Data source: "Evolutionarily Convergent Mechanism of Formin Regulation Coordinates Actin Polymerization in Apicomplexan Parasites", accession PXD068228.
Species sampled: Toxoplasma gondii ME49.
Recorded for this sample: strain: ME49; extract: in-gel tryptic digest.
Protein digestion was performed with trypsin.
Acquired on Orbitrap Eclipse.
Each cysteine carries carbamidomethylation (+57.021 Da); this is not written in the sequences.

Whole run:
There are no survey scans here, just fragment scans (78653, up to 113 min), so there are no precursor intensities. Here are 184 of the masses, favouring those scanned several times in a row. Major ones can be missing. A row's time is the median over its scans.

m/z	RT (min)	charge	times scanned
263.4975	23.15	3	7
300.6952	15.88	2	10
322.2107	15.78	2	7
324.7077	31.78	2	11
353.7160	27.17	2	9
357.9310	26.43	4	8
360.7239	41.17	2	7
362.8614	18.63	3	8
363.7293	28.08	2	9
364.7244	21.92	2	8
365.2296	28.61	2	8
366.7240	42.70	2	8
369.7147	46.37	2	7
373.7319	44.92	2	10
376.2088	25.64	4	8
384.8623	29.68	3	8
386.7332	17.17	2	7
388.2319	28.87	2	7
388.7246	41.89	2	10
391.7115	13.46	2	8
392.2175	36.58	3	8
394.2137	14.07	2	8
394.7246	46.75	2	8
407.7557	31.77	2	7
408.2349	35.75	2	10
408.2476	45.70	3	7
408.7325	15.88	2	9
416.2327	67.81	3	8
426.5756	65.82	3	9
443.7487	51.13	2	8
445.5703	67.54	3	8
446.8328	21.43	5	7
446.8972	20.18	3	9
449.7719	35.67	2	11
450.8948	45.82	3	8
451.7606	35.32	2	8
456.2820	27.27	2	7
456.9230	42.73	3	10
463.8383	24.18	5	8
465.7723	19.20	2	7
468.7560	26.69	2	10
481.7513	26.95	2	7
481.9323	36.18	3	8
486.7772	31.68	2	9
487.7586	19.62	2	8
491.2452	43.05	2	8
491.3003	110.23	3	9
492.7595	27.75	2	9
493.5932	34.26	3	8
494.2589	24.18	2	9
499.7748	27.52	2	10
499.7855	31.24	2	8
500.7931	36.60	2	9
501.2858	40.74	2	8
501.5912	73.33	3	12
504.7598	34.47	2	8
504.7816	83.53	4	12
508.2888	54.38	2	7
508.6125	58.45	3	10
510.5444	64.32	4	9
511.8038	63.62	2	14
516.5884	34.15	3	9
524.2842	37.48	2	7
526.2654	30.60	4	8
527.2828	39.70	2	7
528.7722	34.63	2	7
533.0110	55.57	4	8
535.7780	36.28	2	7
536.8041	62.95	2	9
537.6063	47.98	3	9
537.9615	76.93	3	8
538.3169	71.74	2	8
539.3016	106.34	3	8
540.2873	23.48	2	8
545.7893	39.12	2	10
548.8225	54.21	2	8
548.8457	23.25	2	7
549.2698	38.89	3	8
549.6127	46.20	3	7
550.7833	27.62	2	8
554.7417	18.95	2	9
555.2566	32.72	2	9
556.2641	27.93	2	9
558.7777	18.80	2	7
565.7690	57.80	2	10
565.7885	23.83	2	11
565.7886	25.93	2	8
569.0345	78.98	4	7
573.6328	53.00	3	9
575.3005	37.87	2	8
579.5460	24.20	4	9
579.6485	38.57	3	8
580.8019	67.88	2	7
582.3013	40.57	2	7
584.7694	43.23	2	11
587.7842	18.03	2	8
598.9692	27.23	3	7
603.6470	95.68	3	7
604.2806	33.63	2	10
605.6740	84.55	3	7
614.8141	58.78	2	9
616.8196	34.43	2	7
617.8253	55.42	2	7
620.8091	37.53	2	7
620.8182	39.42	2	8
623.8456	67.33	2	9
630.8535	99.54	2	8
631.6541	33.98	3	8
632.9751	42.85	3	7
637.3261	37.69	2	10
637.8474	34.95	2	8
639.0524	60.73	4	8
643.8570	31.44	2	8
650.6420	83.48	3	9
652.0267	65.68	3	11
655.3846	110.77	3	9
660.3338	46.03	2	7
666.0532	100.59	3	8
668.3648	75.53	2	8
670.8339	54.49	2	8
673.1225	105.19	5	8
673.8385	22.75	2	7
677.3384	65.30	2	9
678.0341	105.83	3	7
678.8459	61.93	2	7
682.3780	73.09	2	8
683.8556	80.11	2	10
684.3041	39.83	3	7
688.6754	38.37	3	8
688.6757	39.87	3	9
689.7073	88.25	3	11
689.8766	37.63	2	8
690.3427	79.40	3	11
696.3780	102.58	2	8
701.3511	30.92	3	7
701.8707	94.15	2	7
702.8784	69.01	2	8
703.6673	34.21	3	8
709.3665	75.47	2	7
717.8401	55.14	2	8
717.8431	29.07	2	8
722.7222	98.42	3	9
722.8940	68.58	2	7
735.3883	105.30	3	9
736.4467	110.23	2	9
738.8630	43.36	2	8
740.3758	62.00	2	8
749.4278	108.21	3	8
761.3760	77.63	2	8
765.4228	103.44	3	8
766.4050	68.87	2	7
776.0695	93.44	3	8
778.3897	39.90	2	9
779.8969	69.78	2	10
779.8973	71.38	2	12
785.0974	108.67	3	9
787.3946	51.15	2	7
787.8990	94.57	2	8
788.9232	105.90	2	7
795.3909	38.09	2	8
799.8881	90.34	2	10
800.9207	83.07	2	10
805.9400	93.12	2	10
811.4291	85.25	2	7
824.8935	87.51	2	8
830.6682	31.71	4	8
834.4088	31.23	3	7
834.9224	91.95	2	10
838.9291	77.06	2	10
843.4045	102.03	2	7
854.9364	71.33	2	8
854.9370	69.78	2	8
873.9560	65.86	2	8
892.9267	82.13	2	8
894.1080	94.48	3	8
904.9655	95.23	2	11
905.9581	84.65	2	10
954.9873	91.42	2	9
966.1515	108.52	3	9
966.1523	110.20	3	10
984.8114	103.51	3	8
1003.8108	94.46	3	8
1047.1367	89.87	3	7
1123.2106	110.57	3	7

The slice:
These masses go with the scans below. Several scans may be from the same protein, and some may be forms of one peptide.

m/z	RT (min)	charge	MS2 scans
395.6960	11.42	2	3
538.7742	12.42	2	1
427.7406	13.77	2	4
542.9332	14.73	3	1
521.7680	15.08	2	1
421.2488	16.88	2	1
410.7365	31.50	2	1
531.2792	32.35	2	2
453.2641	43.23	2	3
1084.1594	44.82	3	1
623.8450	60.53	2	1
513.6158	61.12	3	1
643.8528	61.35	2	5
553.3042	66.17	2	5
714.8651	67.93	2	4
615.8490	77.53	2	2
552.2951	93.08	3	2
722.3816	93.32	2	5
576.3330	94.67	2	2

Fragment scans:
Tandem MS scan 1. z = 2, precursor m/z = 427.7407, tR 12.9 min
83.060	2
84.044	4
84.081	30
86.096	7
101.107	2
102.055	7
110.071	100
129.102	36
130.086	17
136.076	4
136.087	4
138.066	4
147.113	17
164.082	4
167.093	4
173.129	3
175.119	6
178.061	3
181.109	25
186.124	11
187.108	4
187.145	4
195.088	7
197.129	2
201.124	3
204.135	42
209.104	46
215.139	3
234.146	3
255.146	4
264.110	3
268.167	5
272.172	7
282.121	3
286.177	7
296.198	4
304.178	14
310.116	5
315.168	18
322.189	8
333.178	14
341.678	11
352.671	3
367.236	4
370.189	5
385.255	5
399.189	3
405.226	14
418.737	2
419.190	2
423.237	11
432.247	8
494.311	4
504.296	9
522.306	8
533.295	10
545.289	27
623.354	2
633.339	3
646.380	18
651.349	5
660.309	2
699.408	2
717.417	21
Putative IDs:
1. HALTVEGK | 99%
Source protein: Noc2p family protein (TGME49_260320, S8F1C8)
Identified fragments: 84.044 -> E-H2O immonium; 84.081 -> K-NH3 immonium; 86.096 -> L/I immonium; 101.107 -> K immonium; 102.055 -> E immonium; 110.071 -> H immonium; 129.102 -> y1-H2O; 130.086 -> y1-NH3; 147.113 -> y1; 173.129 -> int(TV-CO); 181.109 -> a2; 186.124 -> y2-H2O; 187.108 -> y2-NH3; 187.145 -> int(LT-CO); 197.129 -> int(LT-H2O); 201.124 -> int(TV); 204.135 -> y2; 209.104 -> b2; 215.139 -> int(LT); 268.167 -> int(ALT-H2O); 286.177 -> int(ALT); 304.178 -> b3-H2O; 315.168 -> y3-H2O; 322.189 -> b3; 333.178 -> y3; 405.226 -> b4-H2O; 418.737 -> precursor-H2O++; 423.237 -> b4; 432.247 -> y4; 494.311 -> a5; 504.296 -> b5-H2O; 522.306 -> b5; 533.295 -> y5; 623.354 -> a6; 633.339 -> b6-H2O; 646.380 -> y6; 651.349 -> b6; 699.408 -> y7-H2O; 717.417 -> y7

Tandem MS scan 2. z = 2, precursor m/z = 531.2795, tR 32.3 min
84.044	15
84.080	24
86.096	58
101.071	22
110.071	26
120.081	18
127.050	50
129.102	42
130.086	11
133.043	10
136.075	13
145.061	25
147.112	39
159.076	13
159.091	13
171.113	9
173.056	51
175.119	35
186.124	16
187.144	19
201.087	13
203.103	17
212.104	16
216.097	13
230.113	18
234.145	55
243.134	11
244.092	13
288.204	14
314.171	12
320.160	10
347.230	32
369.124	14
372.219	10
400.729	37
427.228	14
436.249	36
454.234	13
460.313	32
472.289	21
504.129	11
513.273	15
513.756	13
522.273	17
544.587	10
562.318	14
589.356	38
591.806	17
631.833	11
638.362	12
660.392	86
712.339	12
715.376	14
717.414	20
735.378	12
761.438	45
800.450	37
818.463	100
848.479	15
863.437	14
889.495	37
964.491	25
Putative IDs:
1. GDAGTAELLSK | 99%
Source protein: Noc2p family protein (TGME49_260320, S8F1C8)
Identified fragments: 84.044 -> E-H2O immonium; 84.080 -> K-NH3 immonium; 86.096 -> L/I immonium; 129.102 -> y1-H2O; 130.086 -> y1-NH3; 145.061 -> a2; 147.112 -> y1; 159.076 -> int(GT); 173.056 -> b2; 201.087 -> int(AE); 212.104 -> int(AGT-H2O); 216.097 -> a3; 230.113 -> int(AGT); 234.145 -> y2; 243.134 -> int(EL); 244.092 -> b3; 314.171 -> int(AEL); 347.230 -> y3; 372.219 -> y7-H2O++; 400.729 -> y8-H2O++; 436.249 -> y9-H2O++; 460.313 -> y4; 522.273 -> precursor-H2O++; 589.356 -> y5; 660.392 -> y6; 761.438 -> y7; 800.450 -> y8-H2O; 818.463 -> y8; 889.495 -> y9

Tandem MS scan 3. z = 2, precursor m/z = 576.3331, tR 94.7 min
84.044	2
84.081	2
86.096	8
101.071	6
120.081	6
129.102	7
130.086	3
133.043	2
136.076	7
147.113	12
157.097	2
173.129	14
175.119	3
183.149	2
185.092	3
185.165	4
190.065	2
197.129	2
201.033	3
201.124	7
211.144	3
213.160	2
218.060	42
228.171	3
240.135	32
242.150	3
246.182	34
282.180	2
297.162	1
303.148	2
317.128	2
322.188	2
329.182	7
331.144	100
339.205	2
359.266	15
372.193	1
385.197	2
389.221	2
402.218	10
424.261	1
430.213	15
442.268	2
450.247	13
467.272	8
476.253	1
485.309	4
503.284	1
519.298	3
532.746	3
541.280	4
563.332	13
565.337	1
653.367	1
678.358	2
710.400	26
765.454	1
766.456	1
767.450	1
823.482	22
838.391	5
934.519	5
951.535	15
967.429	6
Putative IDs:
1. SLQLFLGAFR | 99%
Source protein: Noc2p family protein (TGME49_260320, S8F1C8)
Identified fragments: 84.044 -> Q-NH3 immonium; 86.096 -> L/I immonium; 101.071 -> Q immonium; 120.081 -> F immonium; 173.129 -> a2; 175.119 -> y1; 201.124 -> b2; 242.150 -> int(LGA); 322.188 -> y2; 329.182 -> b3; 389.221 -> int(QLF); 424.261 -> b4-H2O; 442.268 -> b4; 450.247 -> y4; 563.332 -> y5; 710.400 -> y6; 823.482 -> y7; 934.519 -> y8-NH3; 951.535 -> y8

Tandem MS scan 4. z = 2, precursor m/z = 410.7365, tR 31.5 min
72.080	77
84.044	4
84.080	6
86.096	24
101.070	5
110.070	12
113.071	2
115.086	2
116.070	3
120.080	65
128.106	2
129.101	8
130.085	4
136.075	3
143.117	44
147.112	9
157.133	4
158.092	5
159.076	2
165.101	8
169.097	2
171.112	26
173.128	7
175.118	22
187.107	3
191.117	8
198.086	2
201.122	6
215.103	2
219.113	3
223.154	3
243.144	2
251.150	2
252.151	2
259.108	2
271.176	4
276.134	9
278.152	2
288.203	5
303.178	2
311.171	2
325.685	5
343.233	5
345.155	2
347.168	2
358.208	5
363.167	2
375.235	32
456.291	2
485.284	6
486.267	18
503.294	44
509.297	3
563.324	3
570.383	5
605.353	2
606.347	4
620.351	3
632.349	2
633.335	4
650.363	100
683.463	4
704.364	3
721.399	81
Putative IDs:
1. VAFQSIR | 99%
Source protein: Noc2p family protein (TGME49_260320, S8F1C8)
Identified fragments: 72.080 -> V immonium; 84.044 -> Q-NH3 immonium; 86.096 -> L/I immonium; 101.070 -> Q immonium; 120.080 -> F immonium; 143.117 -> a2; 158.092 -> y1-NH3; 171.112 -> b2; 173.128 -> int(SI-CO); 175.118 -> y1; 191.117 -> int(AF-CO); 201.122 -> int(SI); 219.113 -> int(AF); 243.144 -> y4-H2O++; 252.151 -> y4++; 271.176 -> y2-NH3; 276.134 -> int(FQ); 288.203 -> y2; 325.685 -> y5++; 345.155 -> int(FQS-H2O); 358.208 -> y3-NH3; 363.167 -> int(FQS); 375.235 -> y3; 485.284 -> y4-H2O; 486.267 -> y4-NH3; 503.294 -> y4; 632.349 -> y5-H2O; 633.335 -> y5-NH3; 650.363 -> y5; 721.399 -> y6

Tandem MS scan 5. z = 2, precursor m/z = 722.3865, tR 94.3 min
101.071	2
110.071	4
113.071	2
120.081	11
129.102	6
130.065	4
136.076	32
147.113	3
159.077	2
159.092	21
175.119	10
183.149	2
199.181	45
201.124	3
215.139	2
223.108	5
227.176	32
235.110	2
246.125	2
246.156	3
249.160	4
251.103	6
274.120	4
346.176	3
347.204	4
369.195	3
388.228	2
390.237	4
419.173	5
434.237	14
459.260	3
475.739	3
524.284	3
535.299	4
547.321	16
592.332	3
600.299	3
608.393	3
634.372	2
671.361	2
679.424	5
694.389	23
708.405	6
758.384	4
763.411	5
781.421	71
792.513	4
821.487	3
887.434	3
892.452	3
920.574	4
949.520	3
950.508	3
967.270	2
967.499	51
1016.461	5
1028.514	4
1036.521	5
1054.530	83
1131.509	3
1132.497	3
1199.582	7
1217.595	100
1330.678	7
Putative IDs:
1. LLYSWSFLSTAR | 99%
Source protein: Noc2p family protein (TGME49_260320, S8F1C8)
Identified fragments: 120.081 -> F immonium; 136.076 -> Y immonium; 159.092 -> W immonium; 175.119 -> y1; 199.181 -> a2; 201.124 -> int(LS); 223.108 -> int(YS-CO); 227.176 -> b2; 235.110 -> int(SF); 246.125 -> int(SW-CO); 246.156 -> y2; 251.103 -> int(YS); 274.120 -> int(SW); 347.204 -> y3; 390.237 -> b3; 434.237 -> y4; 459.260 -> b4-H2O; 475.739 -> y8-NH3++; 547.321 -> y5; 600.299 -> y10-H2O++; 694.389 -> y6; 763.411 -> y7-H2O; 781.421 -> y7; 967.499 -> y8; 1036.521 -> y9-H2O; 1054.530 -> y9; 1199.582 -> y10-H2O; 1217.595 -> y10; 1330.678 -> y11

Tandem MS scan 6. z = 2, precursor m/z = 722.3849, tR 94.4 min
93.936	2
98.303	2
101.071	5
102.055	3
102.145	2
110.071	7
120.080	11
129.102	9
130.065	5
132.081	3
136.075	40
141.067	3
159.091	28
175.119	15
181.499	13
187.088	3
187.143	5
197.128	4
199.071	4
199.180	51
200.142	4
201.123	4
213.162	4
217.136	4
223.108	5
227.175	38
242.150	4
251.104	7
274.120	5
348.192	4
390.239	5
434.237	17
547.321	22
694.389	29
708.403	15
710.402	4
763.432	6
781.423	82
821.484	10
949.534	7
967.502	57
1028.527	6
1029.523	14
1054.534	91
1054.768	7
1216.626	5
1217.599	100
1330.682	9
The same precursor as scan 5 and at about the same time. Shared peaks include that scan's y4, y5, y6, y7, y8, y9, y10 and y11.
Putative IDs:
1. LLYSWSFLSTAR | 99%
Source protein: Noc2p family protein (TGME49_260320, S8F1C8)
Identified fragments: 120.080 -> F immonium; 136.075 -> Y immonium; 159.091 -> W immonium; 175.119 -> y1; 199.180 -> a2; 201.123 -> int(LS); 223.108 -> int(YS-CO); 227.175 -> b2; 251.104 -> int(YS); 274.120 -> int(SW); 348.192 -> int(SFL); 390.239 -> b3; 434.237 -> y4; 547.321 -> y5; 694.389 -> y6; 781.423 -> y7; 967.502 -> y8; 1054.534 -> y9; 1217.599 -> y10; 1330.682 -> y11

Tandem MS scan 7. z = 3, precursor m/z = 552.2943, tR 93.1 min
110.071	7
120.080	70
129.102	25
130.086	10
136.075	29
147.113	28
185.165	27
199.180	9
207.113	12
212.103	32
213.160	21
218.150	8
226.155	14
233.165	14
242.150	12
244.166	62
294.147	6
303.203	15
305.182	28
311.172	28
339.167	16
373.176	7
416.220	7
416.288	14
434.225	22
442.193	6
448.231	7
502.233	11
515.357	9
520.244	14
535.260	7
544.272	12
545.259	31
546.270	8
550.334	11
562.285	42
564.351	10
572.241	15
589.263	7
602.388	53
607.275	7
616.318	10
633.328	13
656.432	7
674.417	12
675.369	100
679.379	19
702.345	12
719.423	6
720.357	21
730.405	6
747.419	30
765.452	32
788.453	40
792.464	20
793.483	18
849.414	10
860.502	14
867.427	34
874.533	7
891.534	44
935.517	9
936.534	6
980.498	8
Putative IDs:
1. DKEFLSFLLQESAK | 99%
Source protein: Noc2p family protein (TGME49_260320, S8F1C8)
Identified fragments: 120.080 -> F immonium; 129.102 -> y1-H2O; 130.086 -> y1-NH3; 147.113 -> y1; 218.150 -> y2; 242.150 -> int(LQ); 305.182 -> y3; 373.176 -> b3; 416.220 -> y4-H2O; 434.225 -> y4; 502.233 -> b4-H2O; 520.244 -> b4; 544.272 -> y5-H2O; 545.259 -> y5-NH3; 562.285 -> y5; 633.328 -> b5; 675.369 -> y6; 702.345 -> b6-H2O; 720.357 -> b6; 788.453 -> y7; 849.414 -> b7-H2O; 867.427 -> b7; 935.517 -> y8

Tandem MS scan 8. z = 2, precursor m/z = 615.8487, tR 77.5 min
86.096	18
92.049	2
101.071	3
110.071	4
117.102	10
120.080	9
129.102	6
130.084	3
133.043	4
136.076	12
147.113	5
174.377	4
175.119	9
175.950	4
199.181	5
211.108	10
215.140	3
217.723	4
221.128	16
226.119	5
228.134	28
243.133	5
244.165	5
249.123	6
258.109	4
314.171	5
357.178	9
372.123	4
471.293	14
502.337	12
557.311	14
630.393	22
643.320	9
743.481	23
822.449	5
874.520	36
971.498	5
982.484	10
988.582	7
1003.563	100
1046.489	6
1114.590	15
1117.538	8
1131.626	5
Putative IDs:
1. VQEMLQTLLR | 99%
Source protein: Noc2p family protein (TGME49_260320, S8F1C8)
Identified fragments: 86.096 -> L/I immonium; 101.071 -> Q immonium; 175.119 -> y1; 211.108 -> b2-NH3; 215.140 -> int(TL); 228.134 -> b2; 258.109 -> int(QE); 357.178 -> b3; 502.337 -> y4; 557.311 -> y9-H2O++; 630.393 -> y5; 743.481 -> y6; 874.520 -> y7; 1003.563 -> y8; 1114.590 -> y9-NH3; 1131.626 -> y9

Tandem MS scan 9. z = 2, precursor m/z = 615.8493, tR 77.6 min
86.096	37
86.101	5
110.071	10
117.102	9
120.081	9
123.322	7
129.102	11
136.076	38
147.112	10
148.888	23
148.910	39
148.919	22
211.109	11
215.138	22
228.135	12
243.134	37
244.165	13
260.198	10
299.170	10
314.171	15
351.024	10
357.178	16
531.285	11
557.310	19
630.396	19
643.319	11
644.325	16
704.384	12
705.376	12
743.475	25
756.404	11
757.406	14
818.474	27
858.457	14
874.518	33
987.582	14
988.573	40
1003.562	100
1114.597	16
Same precursor as scan 8 and at about the same time. Shared peaks include scan 8's b2, b3, y5, y6, y7 and y8.
Putative IDs:
1. VQEMLQTLLR | 90%
Source protein: Noc2p family protein (TGME49_260320, S8F1C8)
Identified fragments: 86.096 -> L/I immonium; 211.109 -> b2-NH3; 228.135 -> b2; 357.178 -> b3; 557.310 -> y9-H2O++; 630.396 -> y5; 743.475 -> y6; 874.518 -> y7; 1003.562 -> y8; 1114.597 -> y9-NH3

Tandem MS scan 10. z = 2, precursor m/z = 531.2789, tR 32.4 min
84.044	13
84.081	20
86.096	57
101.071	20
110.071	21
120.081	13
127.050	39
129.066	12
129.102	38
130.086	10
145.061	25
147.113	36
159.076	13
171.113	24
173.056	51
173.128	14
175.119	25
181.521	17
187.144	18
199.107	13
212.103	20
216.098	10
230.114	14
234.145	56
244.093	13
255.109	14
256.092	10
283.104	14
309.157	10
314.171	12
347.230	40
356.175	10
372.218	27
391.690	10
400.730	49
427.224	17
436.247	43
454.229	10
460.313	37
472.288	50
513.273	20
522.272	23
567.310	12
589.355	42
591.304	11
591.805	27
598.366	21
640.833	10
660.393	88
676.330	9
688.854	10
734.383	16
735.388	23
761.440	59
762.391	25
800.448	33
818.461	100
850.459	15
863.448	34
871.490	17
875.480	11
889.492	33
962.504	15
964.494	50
Same precursor as scan 2 and at about the same time. Shared peaks include scan 2's y2, y3, y4, y5, y6, y7, y8 and y9.
Putative IDs:
1. GDAGTAELLSK | 99%
Source protein: Noc2p family protein (TGME49_260320, S8F1C8)
Identified fragments: 84.044 -> E-H2O immonium; 84.081 -> K-NH3 immonium; 86.096 -> L/I immonium; 101.071 -> int(AG-CO); 129.066 -> int(AG); 129.102 -> y1-H2O; 130.086 -> y1-NH3; 145.061 -> a2; 147.113 -> y1; 159.076 -> int(GT); 173.056 -> b2; 212.103 -> int(AGT-H2O); 216.098 -> a3; 230.114 -> int(AGT); 234.145 -> y2; 244.093 -> b3; 283.104 -> b4-H2O; 314.171 -> int(AEL); 347.230 -> y3; 372.218 -> y7-H2O++; 400.730 -> y8-H2O++; 436.247 -> y9-H2O++; 460.313 -> y4; 522.272 -> precursor-H2O++; 589.355 -> y5; 660.393 -> y6; 761.440 -> y7; 800.448 -> y8-H2O; 818.461 -> y8; 871.490 -> y9-H2O; 889.492 -> y9

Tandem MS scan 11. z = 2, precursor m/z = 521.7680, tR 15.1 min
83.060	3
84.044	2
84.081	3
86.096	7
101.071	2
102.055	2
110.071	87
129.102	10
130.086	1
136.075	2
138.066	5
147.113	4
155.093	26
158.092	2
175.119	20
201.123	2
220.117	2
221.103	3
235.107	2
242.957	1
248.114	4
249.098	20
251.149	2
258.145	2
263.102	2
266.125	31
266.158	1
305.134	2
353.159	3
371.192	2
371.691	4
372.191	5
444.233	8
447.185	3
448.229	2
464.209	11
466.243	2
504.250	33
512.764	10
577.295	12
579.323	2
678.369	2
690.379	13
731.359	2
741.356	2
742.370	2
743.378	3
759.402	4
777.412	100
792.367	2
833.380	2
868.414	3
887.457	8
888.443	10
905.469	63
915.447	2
Putative IDs:
1. HQSLLSSDR | 99%
Source protein: Noc2p family protein (TGME49_260320, S8F1C8)
Identified fragments: 84.044 -> Q-NH3 immonium; 86.096 -> L/I immonium; 101.071 -> Q immonium; 110.071 -> H immonium; 158.092 -> y1-NH3; 175.119 -> y1; 201.123 -> int(SL); 248.114 -> b2-H2O; 249.098 -> b2-NH3; 266.125 -> b2; 353.159 -> b3; 444.233 -> y8-H2O++; 447.185 -> y4-NH3; 448.229 -> b4-H2O; 464.209 -> y4; 466.243 -> b4; 512.764 -> precursor-H2O++; 577.295 -> y5; 579.323 -> b5; 690.379 -> y6; 759.402 -> y7-H2O; 777.412 -> y7; 868.414 -> b8; 887.457 -> y8-H2O; 888.443 -> y8-NH3; 905.469 -> y8

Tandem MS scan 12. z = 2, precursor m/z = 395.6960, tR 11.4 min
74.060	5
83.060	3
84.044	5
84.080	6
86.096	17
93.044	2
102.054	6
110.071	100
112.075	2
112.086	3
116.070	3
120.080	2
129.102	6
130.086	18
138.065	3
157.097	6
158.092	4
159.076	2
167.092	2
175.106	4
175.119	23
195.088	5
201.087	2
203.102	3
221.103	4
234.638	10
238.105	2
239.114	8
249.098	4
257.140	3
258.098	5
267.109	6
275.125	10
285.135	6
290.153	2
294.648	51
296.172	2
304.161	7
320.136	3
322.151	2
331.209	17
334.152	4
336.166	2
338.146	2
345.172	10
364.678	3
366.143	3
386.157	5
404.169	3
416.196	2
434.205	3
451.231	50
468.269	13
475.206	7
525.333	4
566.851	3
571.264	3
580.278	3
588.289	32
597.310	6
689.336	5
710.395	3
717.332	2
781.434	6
Putative IDs: not identified

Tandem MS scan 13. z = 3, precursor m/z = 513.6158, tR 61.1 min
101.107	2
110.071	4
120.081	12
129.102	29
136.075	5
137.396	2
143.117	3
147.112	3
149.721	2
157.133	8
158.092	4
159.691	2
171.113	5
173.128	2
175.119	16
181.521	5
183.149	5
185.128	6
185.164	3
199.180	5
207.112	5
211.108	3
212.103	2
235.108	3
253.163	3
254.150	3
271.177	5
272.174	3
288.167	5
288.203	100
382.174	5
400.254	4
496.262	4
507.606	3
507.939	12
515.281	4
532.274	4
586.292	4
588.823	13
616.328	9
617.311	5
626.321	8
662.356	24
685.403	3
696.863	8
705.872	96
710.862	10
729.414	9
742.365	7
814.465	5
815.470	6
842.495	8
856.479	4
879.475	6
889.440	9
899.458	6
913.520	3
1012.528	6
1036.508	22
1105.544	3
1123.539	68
Putative IDs:
1. KSFFLLRDEDLR | 99%
Source protein: Noc2p family protein (TGME49_260320, S8F1C8)
Identified fragments: 101.107 -> a1; 120.081 -> F immonium; 158.092 -> y1-NH3; 175.119 -> y1; 207.112 -> int(SF-CO); 235.108 -> int(SF); 271.177 -> y2-NH3; 288.203 -> y2; 382.174 -> int(SFF); 507.939 -> precursor-NH3+++; 532.274 -> y4; 588.823 -> y9++; 617.311 -> b10-H2O++; 626.321 -> b10++; 662.356 -> y10++; 696.863 -> y11-H2O++; 705.872 -> y11++; 899.458 -> y7-NH3
Probably mixed in: ALLIDTPVGK/2 at m/z 513.81, with 147.112 -> y1; 185.128 -> b2; 400.254 -> y4; 616.328 -> y6; 729.414 -> y7; 842.495 -> y8

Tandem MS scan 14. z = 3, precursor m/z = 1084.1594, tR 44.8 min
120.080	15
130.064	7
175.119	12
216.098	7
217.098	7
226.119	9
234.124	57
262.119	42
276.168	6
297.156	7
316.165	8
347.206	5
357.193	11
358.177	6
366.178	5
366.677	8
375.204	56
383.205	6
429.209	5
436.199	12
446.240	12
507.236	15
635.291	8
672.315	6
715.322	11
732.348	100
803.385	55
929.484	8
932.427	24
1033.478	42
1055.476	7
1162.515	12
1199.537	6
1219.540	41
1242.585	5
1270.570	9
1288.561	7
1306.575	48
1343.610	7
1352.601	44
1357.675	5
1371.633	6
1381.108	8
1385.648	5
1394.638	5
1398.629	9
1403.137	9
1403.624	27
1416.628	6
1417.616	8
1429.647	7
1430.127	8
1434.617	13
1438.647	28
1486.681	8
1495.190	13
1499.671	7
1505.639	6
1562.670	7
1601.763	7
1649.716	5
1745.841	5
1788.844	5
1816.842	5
Putative IDs:
1. NFLATPERPQSGSSESGAQSGETEAPQACTR | 99%
Source protein: Noc2p family protein (TGME49_260320, S8F1C8)
Identified fragments: 120.080 -> F immonium; 175.119 -> y1; 216.098 -> int(QS); 226.119 -> int(PQ); 234.124 -> a2; 262.119 -> b2; 276.168 -> y2; 297.156 -> int(APQ); 347.206 -> a3; 357.193 -> b3-H2O; 358.177 -> b3-NH3; 366.677 -> y6++; 375.204 -> b3; 383.205 -> int(PER); 429.209 -> b4-NH3; 436.199 -> y3; 446.240 -> b4; 507.236 -> y4; 635.291 -> y5; 715.322 -> y6-NH3; 732.348 -> y6; 803.385 -> y7; 929.484 -> b8; 932.427 -> y8; 1033.478 -> y9; 1162.515 -> y10; 1219.540 -> y11; 1288.561 -> y12-H2O; 1306.575 -> y12; 1343.610 -> y26-H2O++; 1352.601 -> y26++; 1403.137 -> y27++; 1416.628 -> y13-H2O; 1417.616 -> y13-NH3; 1429.647 -> y28-H2O++; 1430.127 -> y28-NH3++; 1434.617 -> y13; 1438.647 -> y28++; 1486.681 -> y29-NH3++; 1495.190 -> y29++; 1562.670 -> y15; 1601.763 -> b15; 1649.716 -> y16; 1788.844 -> a18; 1816.842 -> b18

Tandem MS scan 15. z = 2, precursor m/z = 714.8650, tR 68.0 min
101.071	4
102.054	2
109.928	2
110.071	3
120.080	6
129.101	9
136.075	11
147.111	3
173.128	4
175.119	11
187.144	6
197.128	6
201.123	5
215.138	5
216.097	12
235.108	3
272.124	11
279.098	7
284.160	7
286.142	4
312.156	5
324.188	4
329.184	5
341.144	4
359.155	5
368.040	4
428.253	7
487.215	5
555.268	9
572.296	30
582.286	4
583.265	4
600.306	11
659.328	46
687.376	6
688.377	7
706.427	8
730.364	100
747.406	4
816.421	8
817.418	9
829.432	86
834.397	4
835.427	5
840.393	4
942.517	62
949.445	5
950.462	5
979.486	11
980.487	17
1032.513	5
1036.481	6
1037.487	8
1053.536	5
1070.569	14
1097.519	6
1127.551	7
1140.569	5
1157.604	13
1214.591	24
Putative IDs:
1. GDVSQLVASPNWR | 99%
Source protein: Noc2p family protein (TGME49_260320, S8F1C8)
Identified fragments: 101.071 -> Q immonium; 175.119 -> y1; 216.097 -> int(SQ); 272.124 -> b3; 329.184 -> int(SQL); 341.144 -> b4-H2O; 359.155 -> b4; 428.253 -> int(VSQL); 487.215 -> b5; 555.268 -> y4-NH3; 572.296 -> y4; 582.286 -> b6-H2O; 583.265 -> b6-NH3; 600.306 -> b6; 659.328 -> y5; 730.364 -> y6; 829.432 -> y7; 942.517 -> y8; 1053.536 -> y9-NH3; 1070.569 -> y9; 1140.569 -> y10-NH3; 1157.604 -> y10

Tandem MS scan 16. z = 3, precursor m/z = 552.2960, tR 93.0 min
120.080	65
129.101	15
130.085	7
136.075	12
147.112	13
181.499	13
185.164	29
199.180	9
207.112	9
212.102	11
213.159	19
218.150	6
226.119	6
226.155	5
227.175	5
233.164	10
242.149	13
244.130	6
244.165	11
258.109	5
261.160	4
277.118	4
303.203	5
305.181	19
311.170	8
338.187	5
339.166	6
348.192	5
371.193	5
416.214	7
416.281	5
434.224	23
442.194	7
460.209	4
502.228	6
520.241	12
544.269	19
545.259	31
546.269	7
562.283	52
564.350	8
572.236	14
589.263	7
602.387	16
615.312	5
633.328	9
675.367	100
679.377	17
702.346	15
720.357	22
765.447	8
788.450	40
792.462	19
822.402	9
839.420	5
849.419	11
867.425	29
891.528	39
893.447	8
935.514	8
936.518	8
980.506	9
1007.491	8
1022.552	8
The same precursor as scan 7 and at about the same time. The peaks in common include scan 7's y1, y2, y3, y4, y5, y6, y7 and y8.
Putative IDs:
1. DKEFLSFLLQESAK | 99%
Source protein: Noc2p family protein (TGME49_260320, S8F1C8)
Identified fragments: 120.080 -> F immonium; 129.101 -> y1-H2O; 130.085 -> y1-NH3; 147.112 -> y1; 199.180 -> int(LL-CO); 218.150 -> y2; 226.119 -> b2-H2O; 227.175 -> int(LL); 233.164 -> int(FL-CO); 242.149 -> int(LQ); 244.130 -> b2; 258.109 -> int(QE); 261.160 -> int(FL); 277.118 -> int(EF); 305.181 -> y3; 338.187 -> y6++; 348.192 -> int(FLS); 371.193 -> int(LQE); 416.214 -> y4-H2O; 434.224 -> y4; 502.228 -> b4-H2O; 520.241 -> b4; 544.269 -> y5-H2O; 545.259 -> y5-NH3; 562.283 -> y5; 615.312 -> b5-H2O; 633.328 -> b5; 675.367 -> y6; 702.346 -> b6-H2O; 720.357 -> b6; 788.450 -> y7; 849.419 -> b7-H2O; 867.425 -> b7; 935.514 -> y8; 936.518 -> y8 13C; 980.506 -> b8; 1022.552 -> y9

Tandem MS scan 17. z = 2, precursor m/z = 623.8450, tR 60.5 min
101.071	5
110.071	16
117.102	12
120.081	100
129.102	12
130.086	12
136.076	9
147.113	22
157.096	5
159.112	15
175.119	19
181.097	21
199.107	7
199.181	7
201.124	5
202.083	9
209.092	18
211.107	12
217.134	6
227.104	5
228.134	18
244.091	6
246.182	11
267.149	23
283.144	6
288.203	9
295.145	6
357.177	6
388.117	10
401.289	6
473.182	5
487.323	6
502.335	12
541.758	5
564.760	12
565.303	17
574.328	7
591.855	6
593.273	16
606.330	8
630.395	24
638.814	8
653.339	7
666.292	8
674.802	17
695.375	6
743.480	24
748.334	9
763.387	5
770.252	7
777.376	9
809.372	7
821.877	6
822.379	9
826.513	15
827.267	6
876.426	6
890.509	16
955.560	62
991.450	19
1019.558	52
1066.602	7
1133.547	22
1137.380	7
Relative to scan 9, the neutral mass is about 15.99 Da heavier. Recurring here: scan 9's b2, b3, y5 and y6. Shifted by that mass: that scan's y7 to 890.509, y8 to 1019.558.
Putative IDs:
1. VQEM(+15.99)LQTLLR | 99%
Source protein: Noc2p family protein (TGME49_260320, S8F1C8)
Identified fragments: 101.071 -> Q immonium; 175.119 -> y1; 211.107 -> b2-NH3; 228.134 -> b2; 288.203 -> y2; 357.177 -> b3; 401.289 -> y3; 502.335 -> y4; 565.303 -> y9-H2O++; 630.395 -> y5; 743.480 -> y6; 826.513 -> y7-CH4SO; 890.509 -> y7; 955.560 -> y8-CH4SO; 1019.558 -> y8

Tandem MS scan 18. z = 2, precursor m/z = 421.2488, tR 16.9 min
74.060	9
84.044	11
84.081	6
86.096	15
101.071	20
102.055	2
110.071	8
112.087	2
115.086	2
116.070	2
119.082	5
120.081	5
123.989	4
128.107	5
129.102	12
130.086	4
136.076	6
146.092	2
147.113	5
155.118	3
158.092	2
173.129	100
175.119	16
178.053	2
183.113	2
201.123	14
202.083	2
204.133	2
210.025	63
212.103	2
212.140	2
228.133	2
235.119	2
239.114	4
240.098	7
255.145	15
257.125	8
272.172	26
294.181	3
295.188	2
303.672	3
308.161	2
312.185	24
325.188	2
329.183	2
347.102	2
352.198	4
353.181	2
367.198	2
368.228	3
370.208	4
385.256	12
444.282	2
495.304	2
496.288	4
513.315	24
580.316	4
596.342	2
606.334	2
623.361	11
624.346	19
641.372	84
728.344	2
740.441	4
Putative IDs:
1. TVQQLPR | 99%
Source protein: Noc2p family protein (TGME49_260320, S8F1C8)
Identified fragments: 74.060 -> a1; 84.044 -> Q-NH3 immonium; 86.096 -> L/I immonium; 101.071 -> Q immonium; 112.087 -> R-NH3 immonium; 158.092 -> y1-NH3; 173.129 -> a2; 175.119 -> y1; 183.113 -> b2-H2O; 201.123 -> b2; 228.133 -> int(VQ); 255.145 -> y2-NH3; 257.125 -> int(QQ); 272.172 -> y2; 329.183 -> b3; 368.228 -> y3-NH3; 370.208 -> int(QQL); 385.256 -> y3; 495.304 -> y4-H2O; 496.288 -> y4-NH3; 513.315 -> y4; 624.346 -> y5-NH3; 641.372 -> y5; 740.441 -> y6

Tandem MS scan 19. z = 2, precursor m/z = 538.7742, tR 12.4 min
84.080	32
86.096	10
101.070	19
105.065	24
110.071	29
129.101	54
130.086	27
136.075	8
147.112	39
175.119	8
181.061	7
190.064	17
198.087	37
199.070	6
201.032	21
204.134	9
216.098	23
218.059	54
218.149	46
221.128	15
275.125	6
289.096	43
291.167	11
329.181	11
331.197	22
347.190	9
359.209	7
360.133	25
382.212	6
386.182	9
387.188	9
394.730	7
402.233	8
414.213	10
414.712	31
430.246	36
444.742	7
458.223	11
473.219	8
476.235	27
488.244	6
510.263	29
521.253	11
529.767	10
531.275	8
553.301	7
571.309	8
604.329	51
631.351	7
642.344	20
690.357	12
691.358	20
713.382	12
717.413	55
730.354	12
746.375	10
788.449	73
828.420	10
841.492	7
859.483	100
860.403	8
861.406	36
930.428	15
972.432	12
Putative IDs:
1. GCAALKEEAK | 99%
Source protein: Noc2p family protein (TGME49_260320, S8F1C8)
Identified fragments: 84.080 -> K-NH3 immonium; 86.096 -> L/I immonium; 129.101 -> y1-H2O; 130.086 -> y1-NH3; 147.112 -> y1; 190.064 -> a2; 218.059 -> b2; 218.149 -> y2; 289.096 -> b3; 329.181 -> y3-H2O; 347.190 -> y3; 359.209 -> y6++; 360.133 -> b4; 387.188 -> int(KEE); 394.730 -> y7++; 430.246 -> y8++; 458.223 -> y4-H2O; 473.219 -> b5; 476.235 -> y4; 510.263 -> y9++; 529.767 -> precursor-H2O++; 604.329 -> y5; 717.413 -> y6; 730.354 -> b7; 788.449 -> y7; 859.483 -> y8; 930.428 -> b9

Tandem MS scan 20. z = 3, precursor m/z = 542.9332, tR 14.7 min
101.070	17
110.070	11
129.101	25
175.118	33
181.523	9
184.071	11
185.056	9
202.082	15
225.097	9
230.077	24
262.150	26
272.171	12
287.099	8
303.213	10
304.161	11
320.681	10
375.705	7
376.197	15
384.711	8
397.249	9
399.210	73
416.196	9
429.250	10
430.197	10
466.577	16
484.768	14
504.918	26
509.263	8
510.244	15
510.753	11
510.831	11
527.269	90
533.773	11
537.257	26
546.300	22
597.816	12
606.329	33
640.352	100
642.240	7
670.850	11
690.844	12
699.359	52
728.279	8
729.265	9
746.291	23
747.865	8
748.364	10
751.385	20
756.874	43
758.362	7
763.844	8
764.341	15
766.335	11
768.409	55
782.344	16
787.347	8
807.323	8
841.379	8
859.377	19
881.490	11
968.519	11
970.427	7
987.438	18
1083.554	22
Putative IDs:
1. NDGEKDSLQLQHSR | 99%
Source protein: Noc2p family protein (TGME49_260320, S8F1C8)
Identified fragments: 101.070 -> Q immonium; 110.070 -> H immonium; 175.118 -> y1; 202.082 -> a2; 225.097 -> int(HS); 230.077 -> b2; 262.150 -> y2; 287.099 -> b3; 320.681 -> y5++; 375.705 -> y6-H2O++; 376.197 -> y6-NH3++; 384.711 -> y6++; 399.210 -> y3; 430.197 -> b8++; 466.577 -> y12+++; 484.768 -> y8++; 504.918 -> y13+++; 509.263 -> y4-H2O; 510.244 -> y4-NH3; 527.269 -> y4; 533.773 -> y9-NH3++; 537.257 -> precursor-NH3+++; 597.816 -> y10-NH3++; 606.329 -> y10++; 640.352 -> y5; 642.240 -> b6-NH3; 670.850 -> y11++; 690.844 -> y12-NH3++; 699.359 -> y12++; 728.279 -> b7-H2O; 729.265 -> b7-NH3; 746.291 -> b7; 747.865 -> y13-H2O++; 748.364 -> y13-NH3++; 751.385 -> y6-NH3; 756.874 -> y13++; 768.409 -> y6; 841.379 -> b8-H2O; 859.377 -> b8; 881.490 -> y7; 968.519 -> y8; 987.438 -> b9; 1083.554 -> y9

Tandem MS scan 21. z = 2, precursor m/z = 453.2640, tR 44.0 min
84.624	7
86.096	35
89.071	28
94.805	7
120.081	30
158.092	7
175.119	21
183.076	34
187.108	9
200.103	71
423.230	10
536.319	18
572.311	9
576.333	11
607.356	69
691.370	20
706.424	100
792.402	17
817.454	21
Putative IDs:
1. AQVALFTR | 99%
Source protein: B-cell receptor-associated 31-like protein (TGME49_275770, S8GJ85)
Identified fragments: 86.096 -> L/I immonium; 120.081 -> F immonium; 158.092 -> y1-NH3; 175.119 -> y1; 183.076 -> b2-NH3; 200.103 -> b2; 423.230 -> y3; 536.319 -> y4; 607.356 -> y5; 706.424 -> y6; 817.454 -> y7-NH3

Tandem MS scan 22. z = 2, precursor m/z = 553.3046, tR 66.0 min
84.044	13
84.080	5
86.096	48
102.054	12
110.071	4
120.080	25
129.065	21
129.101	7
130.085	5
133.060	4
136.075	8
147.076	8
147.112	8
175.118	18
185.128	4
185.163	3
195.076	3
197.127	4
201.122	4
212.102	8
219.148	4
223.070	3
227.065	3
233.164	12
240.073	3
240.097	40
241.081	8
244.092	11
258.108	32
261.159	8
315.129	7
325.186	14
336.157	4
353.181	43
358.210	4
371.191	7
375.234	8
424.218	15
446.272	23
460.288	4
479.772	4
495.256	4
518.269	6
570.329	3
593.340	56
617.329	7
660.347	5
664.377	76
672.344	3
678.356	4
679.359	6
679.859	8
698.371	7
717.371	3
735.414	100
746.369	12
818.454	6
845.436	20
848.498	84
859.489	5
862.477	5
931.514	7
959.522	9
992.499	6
Putative IDs:
1. EQLAAFASLR | 99%
Source protein: Noc2p family protein (TGME49_260320, S8F1C8)
Identified fragments: 84.044 -> E-H2O immonium; 86.096 -> L/I immonium; 102.054 -> a1; 120.080 -> F immonium; 175.118 -> y1; 185.128 -> int(LA); 201.122 -> int(SL); 240.097 -> b2-H2O; 241.081 -> b2-NH3; 258.108 -> b2; 353.181 -> b3-H2O; 358.210 -> y3-NH3; 371.191 -> b3; 375.234 -> y3; 424.218 -> b4-H2O; 446.272 -> y4; 479.772 -> y9-H2O++; 495.256 -> b5-H2O; 593.340 -> y5; 664.377 -> y6; 735.414 -> y7; 848.498 -> y8; 959.522 -> y9-NH3

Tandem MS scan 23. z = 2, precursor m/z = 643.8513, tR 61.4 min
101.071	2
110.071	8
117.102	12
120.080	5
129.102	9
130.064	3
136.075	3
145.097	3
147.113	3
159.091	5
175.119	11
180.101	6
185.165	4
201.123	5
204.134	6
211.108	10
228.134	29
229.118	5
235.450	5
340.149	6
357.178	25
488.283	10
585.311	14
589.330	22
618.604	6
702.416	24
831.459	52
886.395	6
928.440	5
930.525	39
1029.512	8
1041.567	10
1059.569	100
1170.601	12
Putative IDs:
1. VQEVELTALER | 99%
Source protein: B-cell receptor-associated 31-like protein (TGME49_275770, S8GJ85)
Identified fragments: 101.071 -> Q immonium; 175.119 -> y1; 201.123 -> int(EV-CO); 211.108 -> b2-NH3; 228.134 -> b2; 229.118 -> int(EV); 340.149 -> b3-NH3; 357.178 -> b3; 488.283 -> y4; 585.311 -> y10-H2O++; 589.330 -> y5; 702.416 -> y6; 831.459 -> y7; 930.525 -> y8; 1041.567 -> y9-H2O; 1059.569 -> y9; 1170.601 -> y10-NH3

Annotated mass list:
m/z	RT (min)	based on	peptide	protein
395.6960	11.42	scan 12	unknown	-
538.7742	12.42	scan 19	GCAALKEEAK	Noc2p family protein (S8F1C8)
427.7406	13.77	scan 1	HALTVEGK	Noc2p family protein (S8F1C8)
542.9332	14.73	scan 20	NDGEKDSLQLQHSR	Noc2p family protein (S8F1C8)
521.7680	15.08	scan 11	HQSLLSSDR	Noc2p family protein (S8F1C8)
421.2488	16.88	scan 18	TVQQLPR	Noc2p family protein (S8F1C8)
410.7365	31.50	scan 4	VAFQSIR	Noc2p family protein (S8F1C8)
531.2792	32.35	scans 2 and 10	GDAGTAELLSK	Noc2p family protein (S8F1C8)
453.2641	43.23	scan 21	AQVALFTR	B-cell receptor-associated 31-like protein (S8GJ85)
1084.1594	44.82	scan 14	NFLATPERPQSGSSESGAQSGETEAPQACTR	Noc2p family protein (S8F1C8)
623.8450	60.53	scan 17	VQEM(+15.99)LQTLLR	Noc2p family protein (S8F1C8)
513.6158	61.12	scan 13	KSFFLLRDEDLR	Noc2p family protein (S8F1C8)
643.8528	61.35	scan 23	VQEVELTALER	B-cell receptor-associated 31-like protein (S8GJ85)
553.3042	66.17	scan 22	EQLAAFASLR	Noc2p family protein (S8F1C8)
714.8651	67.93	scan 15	GDVSQLVASPNWR	Noc2p family protein (S8F1C8)
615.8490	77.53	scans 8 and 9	VQEMLQTLLR	Noc2p family protein (S8F1C8)
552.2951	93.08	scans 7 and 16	DKEFLSFLLQESAK	Noc2p family protein (S8F1C8)
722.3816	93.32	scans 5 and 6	LLYSWSFLSTAR	Noc2p family protein (S8F1C8)
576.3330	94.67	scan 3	SLQLFLGAFR	Noc2p family protein (S8F1C8)

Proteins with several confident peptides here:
- Scans 1, 2, 3, 4, 5, 6, 7, 8, 9, 10, 11, 13, 14, 15, 16, 17, 18, 19, 20 and 22: 15 peptides of Noc2p family protein (TGME49_260320, S8F1C8). These scans cover residues 5-12, 30-40, 183-196, 279-288, 351-362, 369-375, 379-422, 501-510, 556-575, 621-627, 666-677, 751-759 and 786-799 of its 1036 residues.
- Scans 21 and 23: 2 peptides of B-cell receptor-associated 31-like protein (TGME49_275770, S8GJ85). These scans cover residues 173-180 and 239-249 of its 290 residues.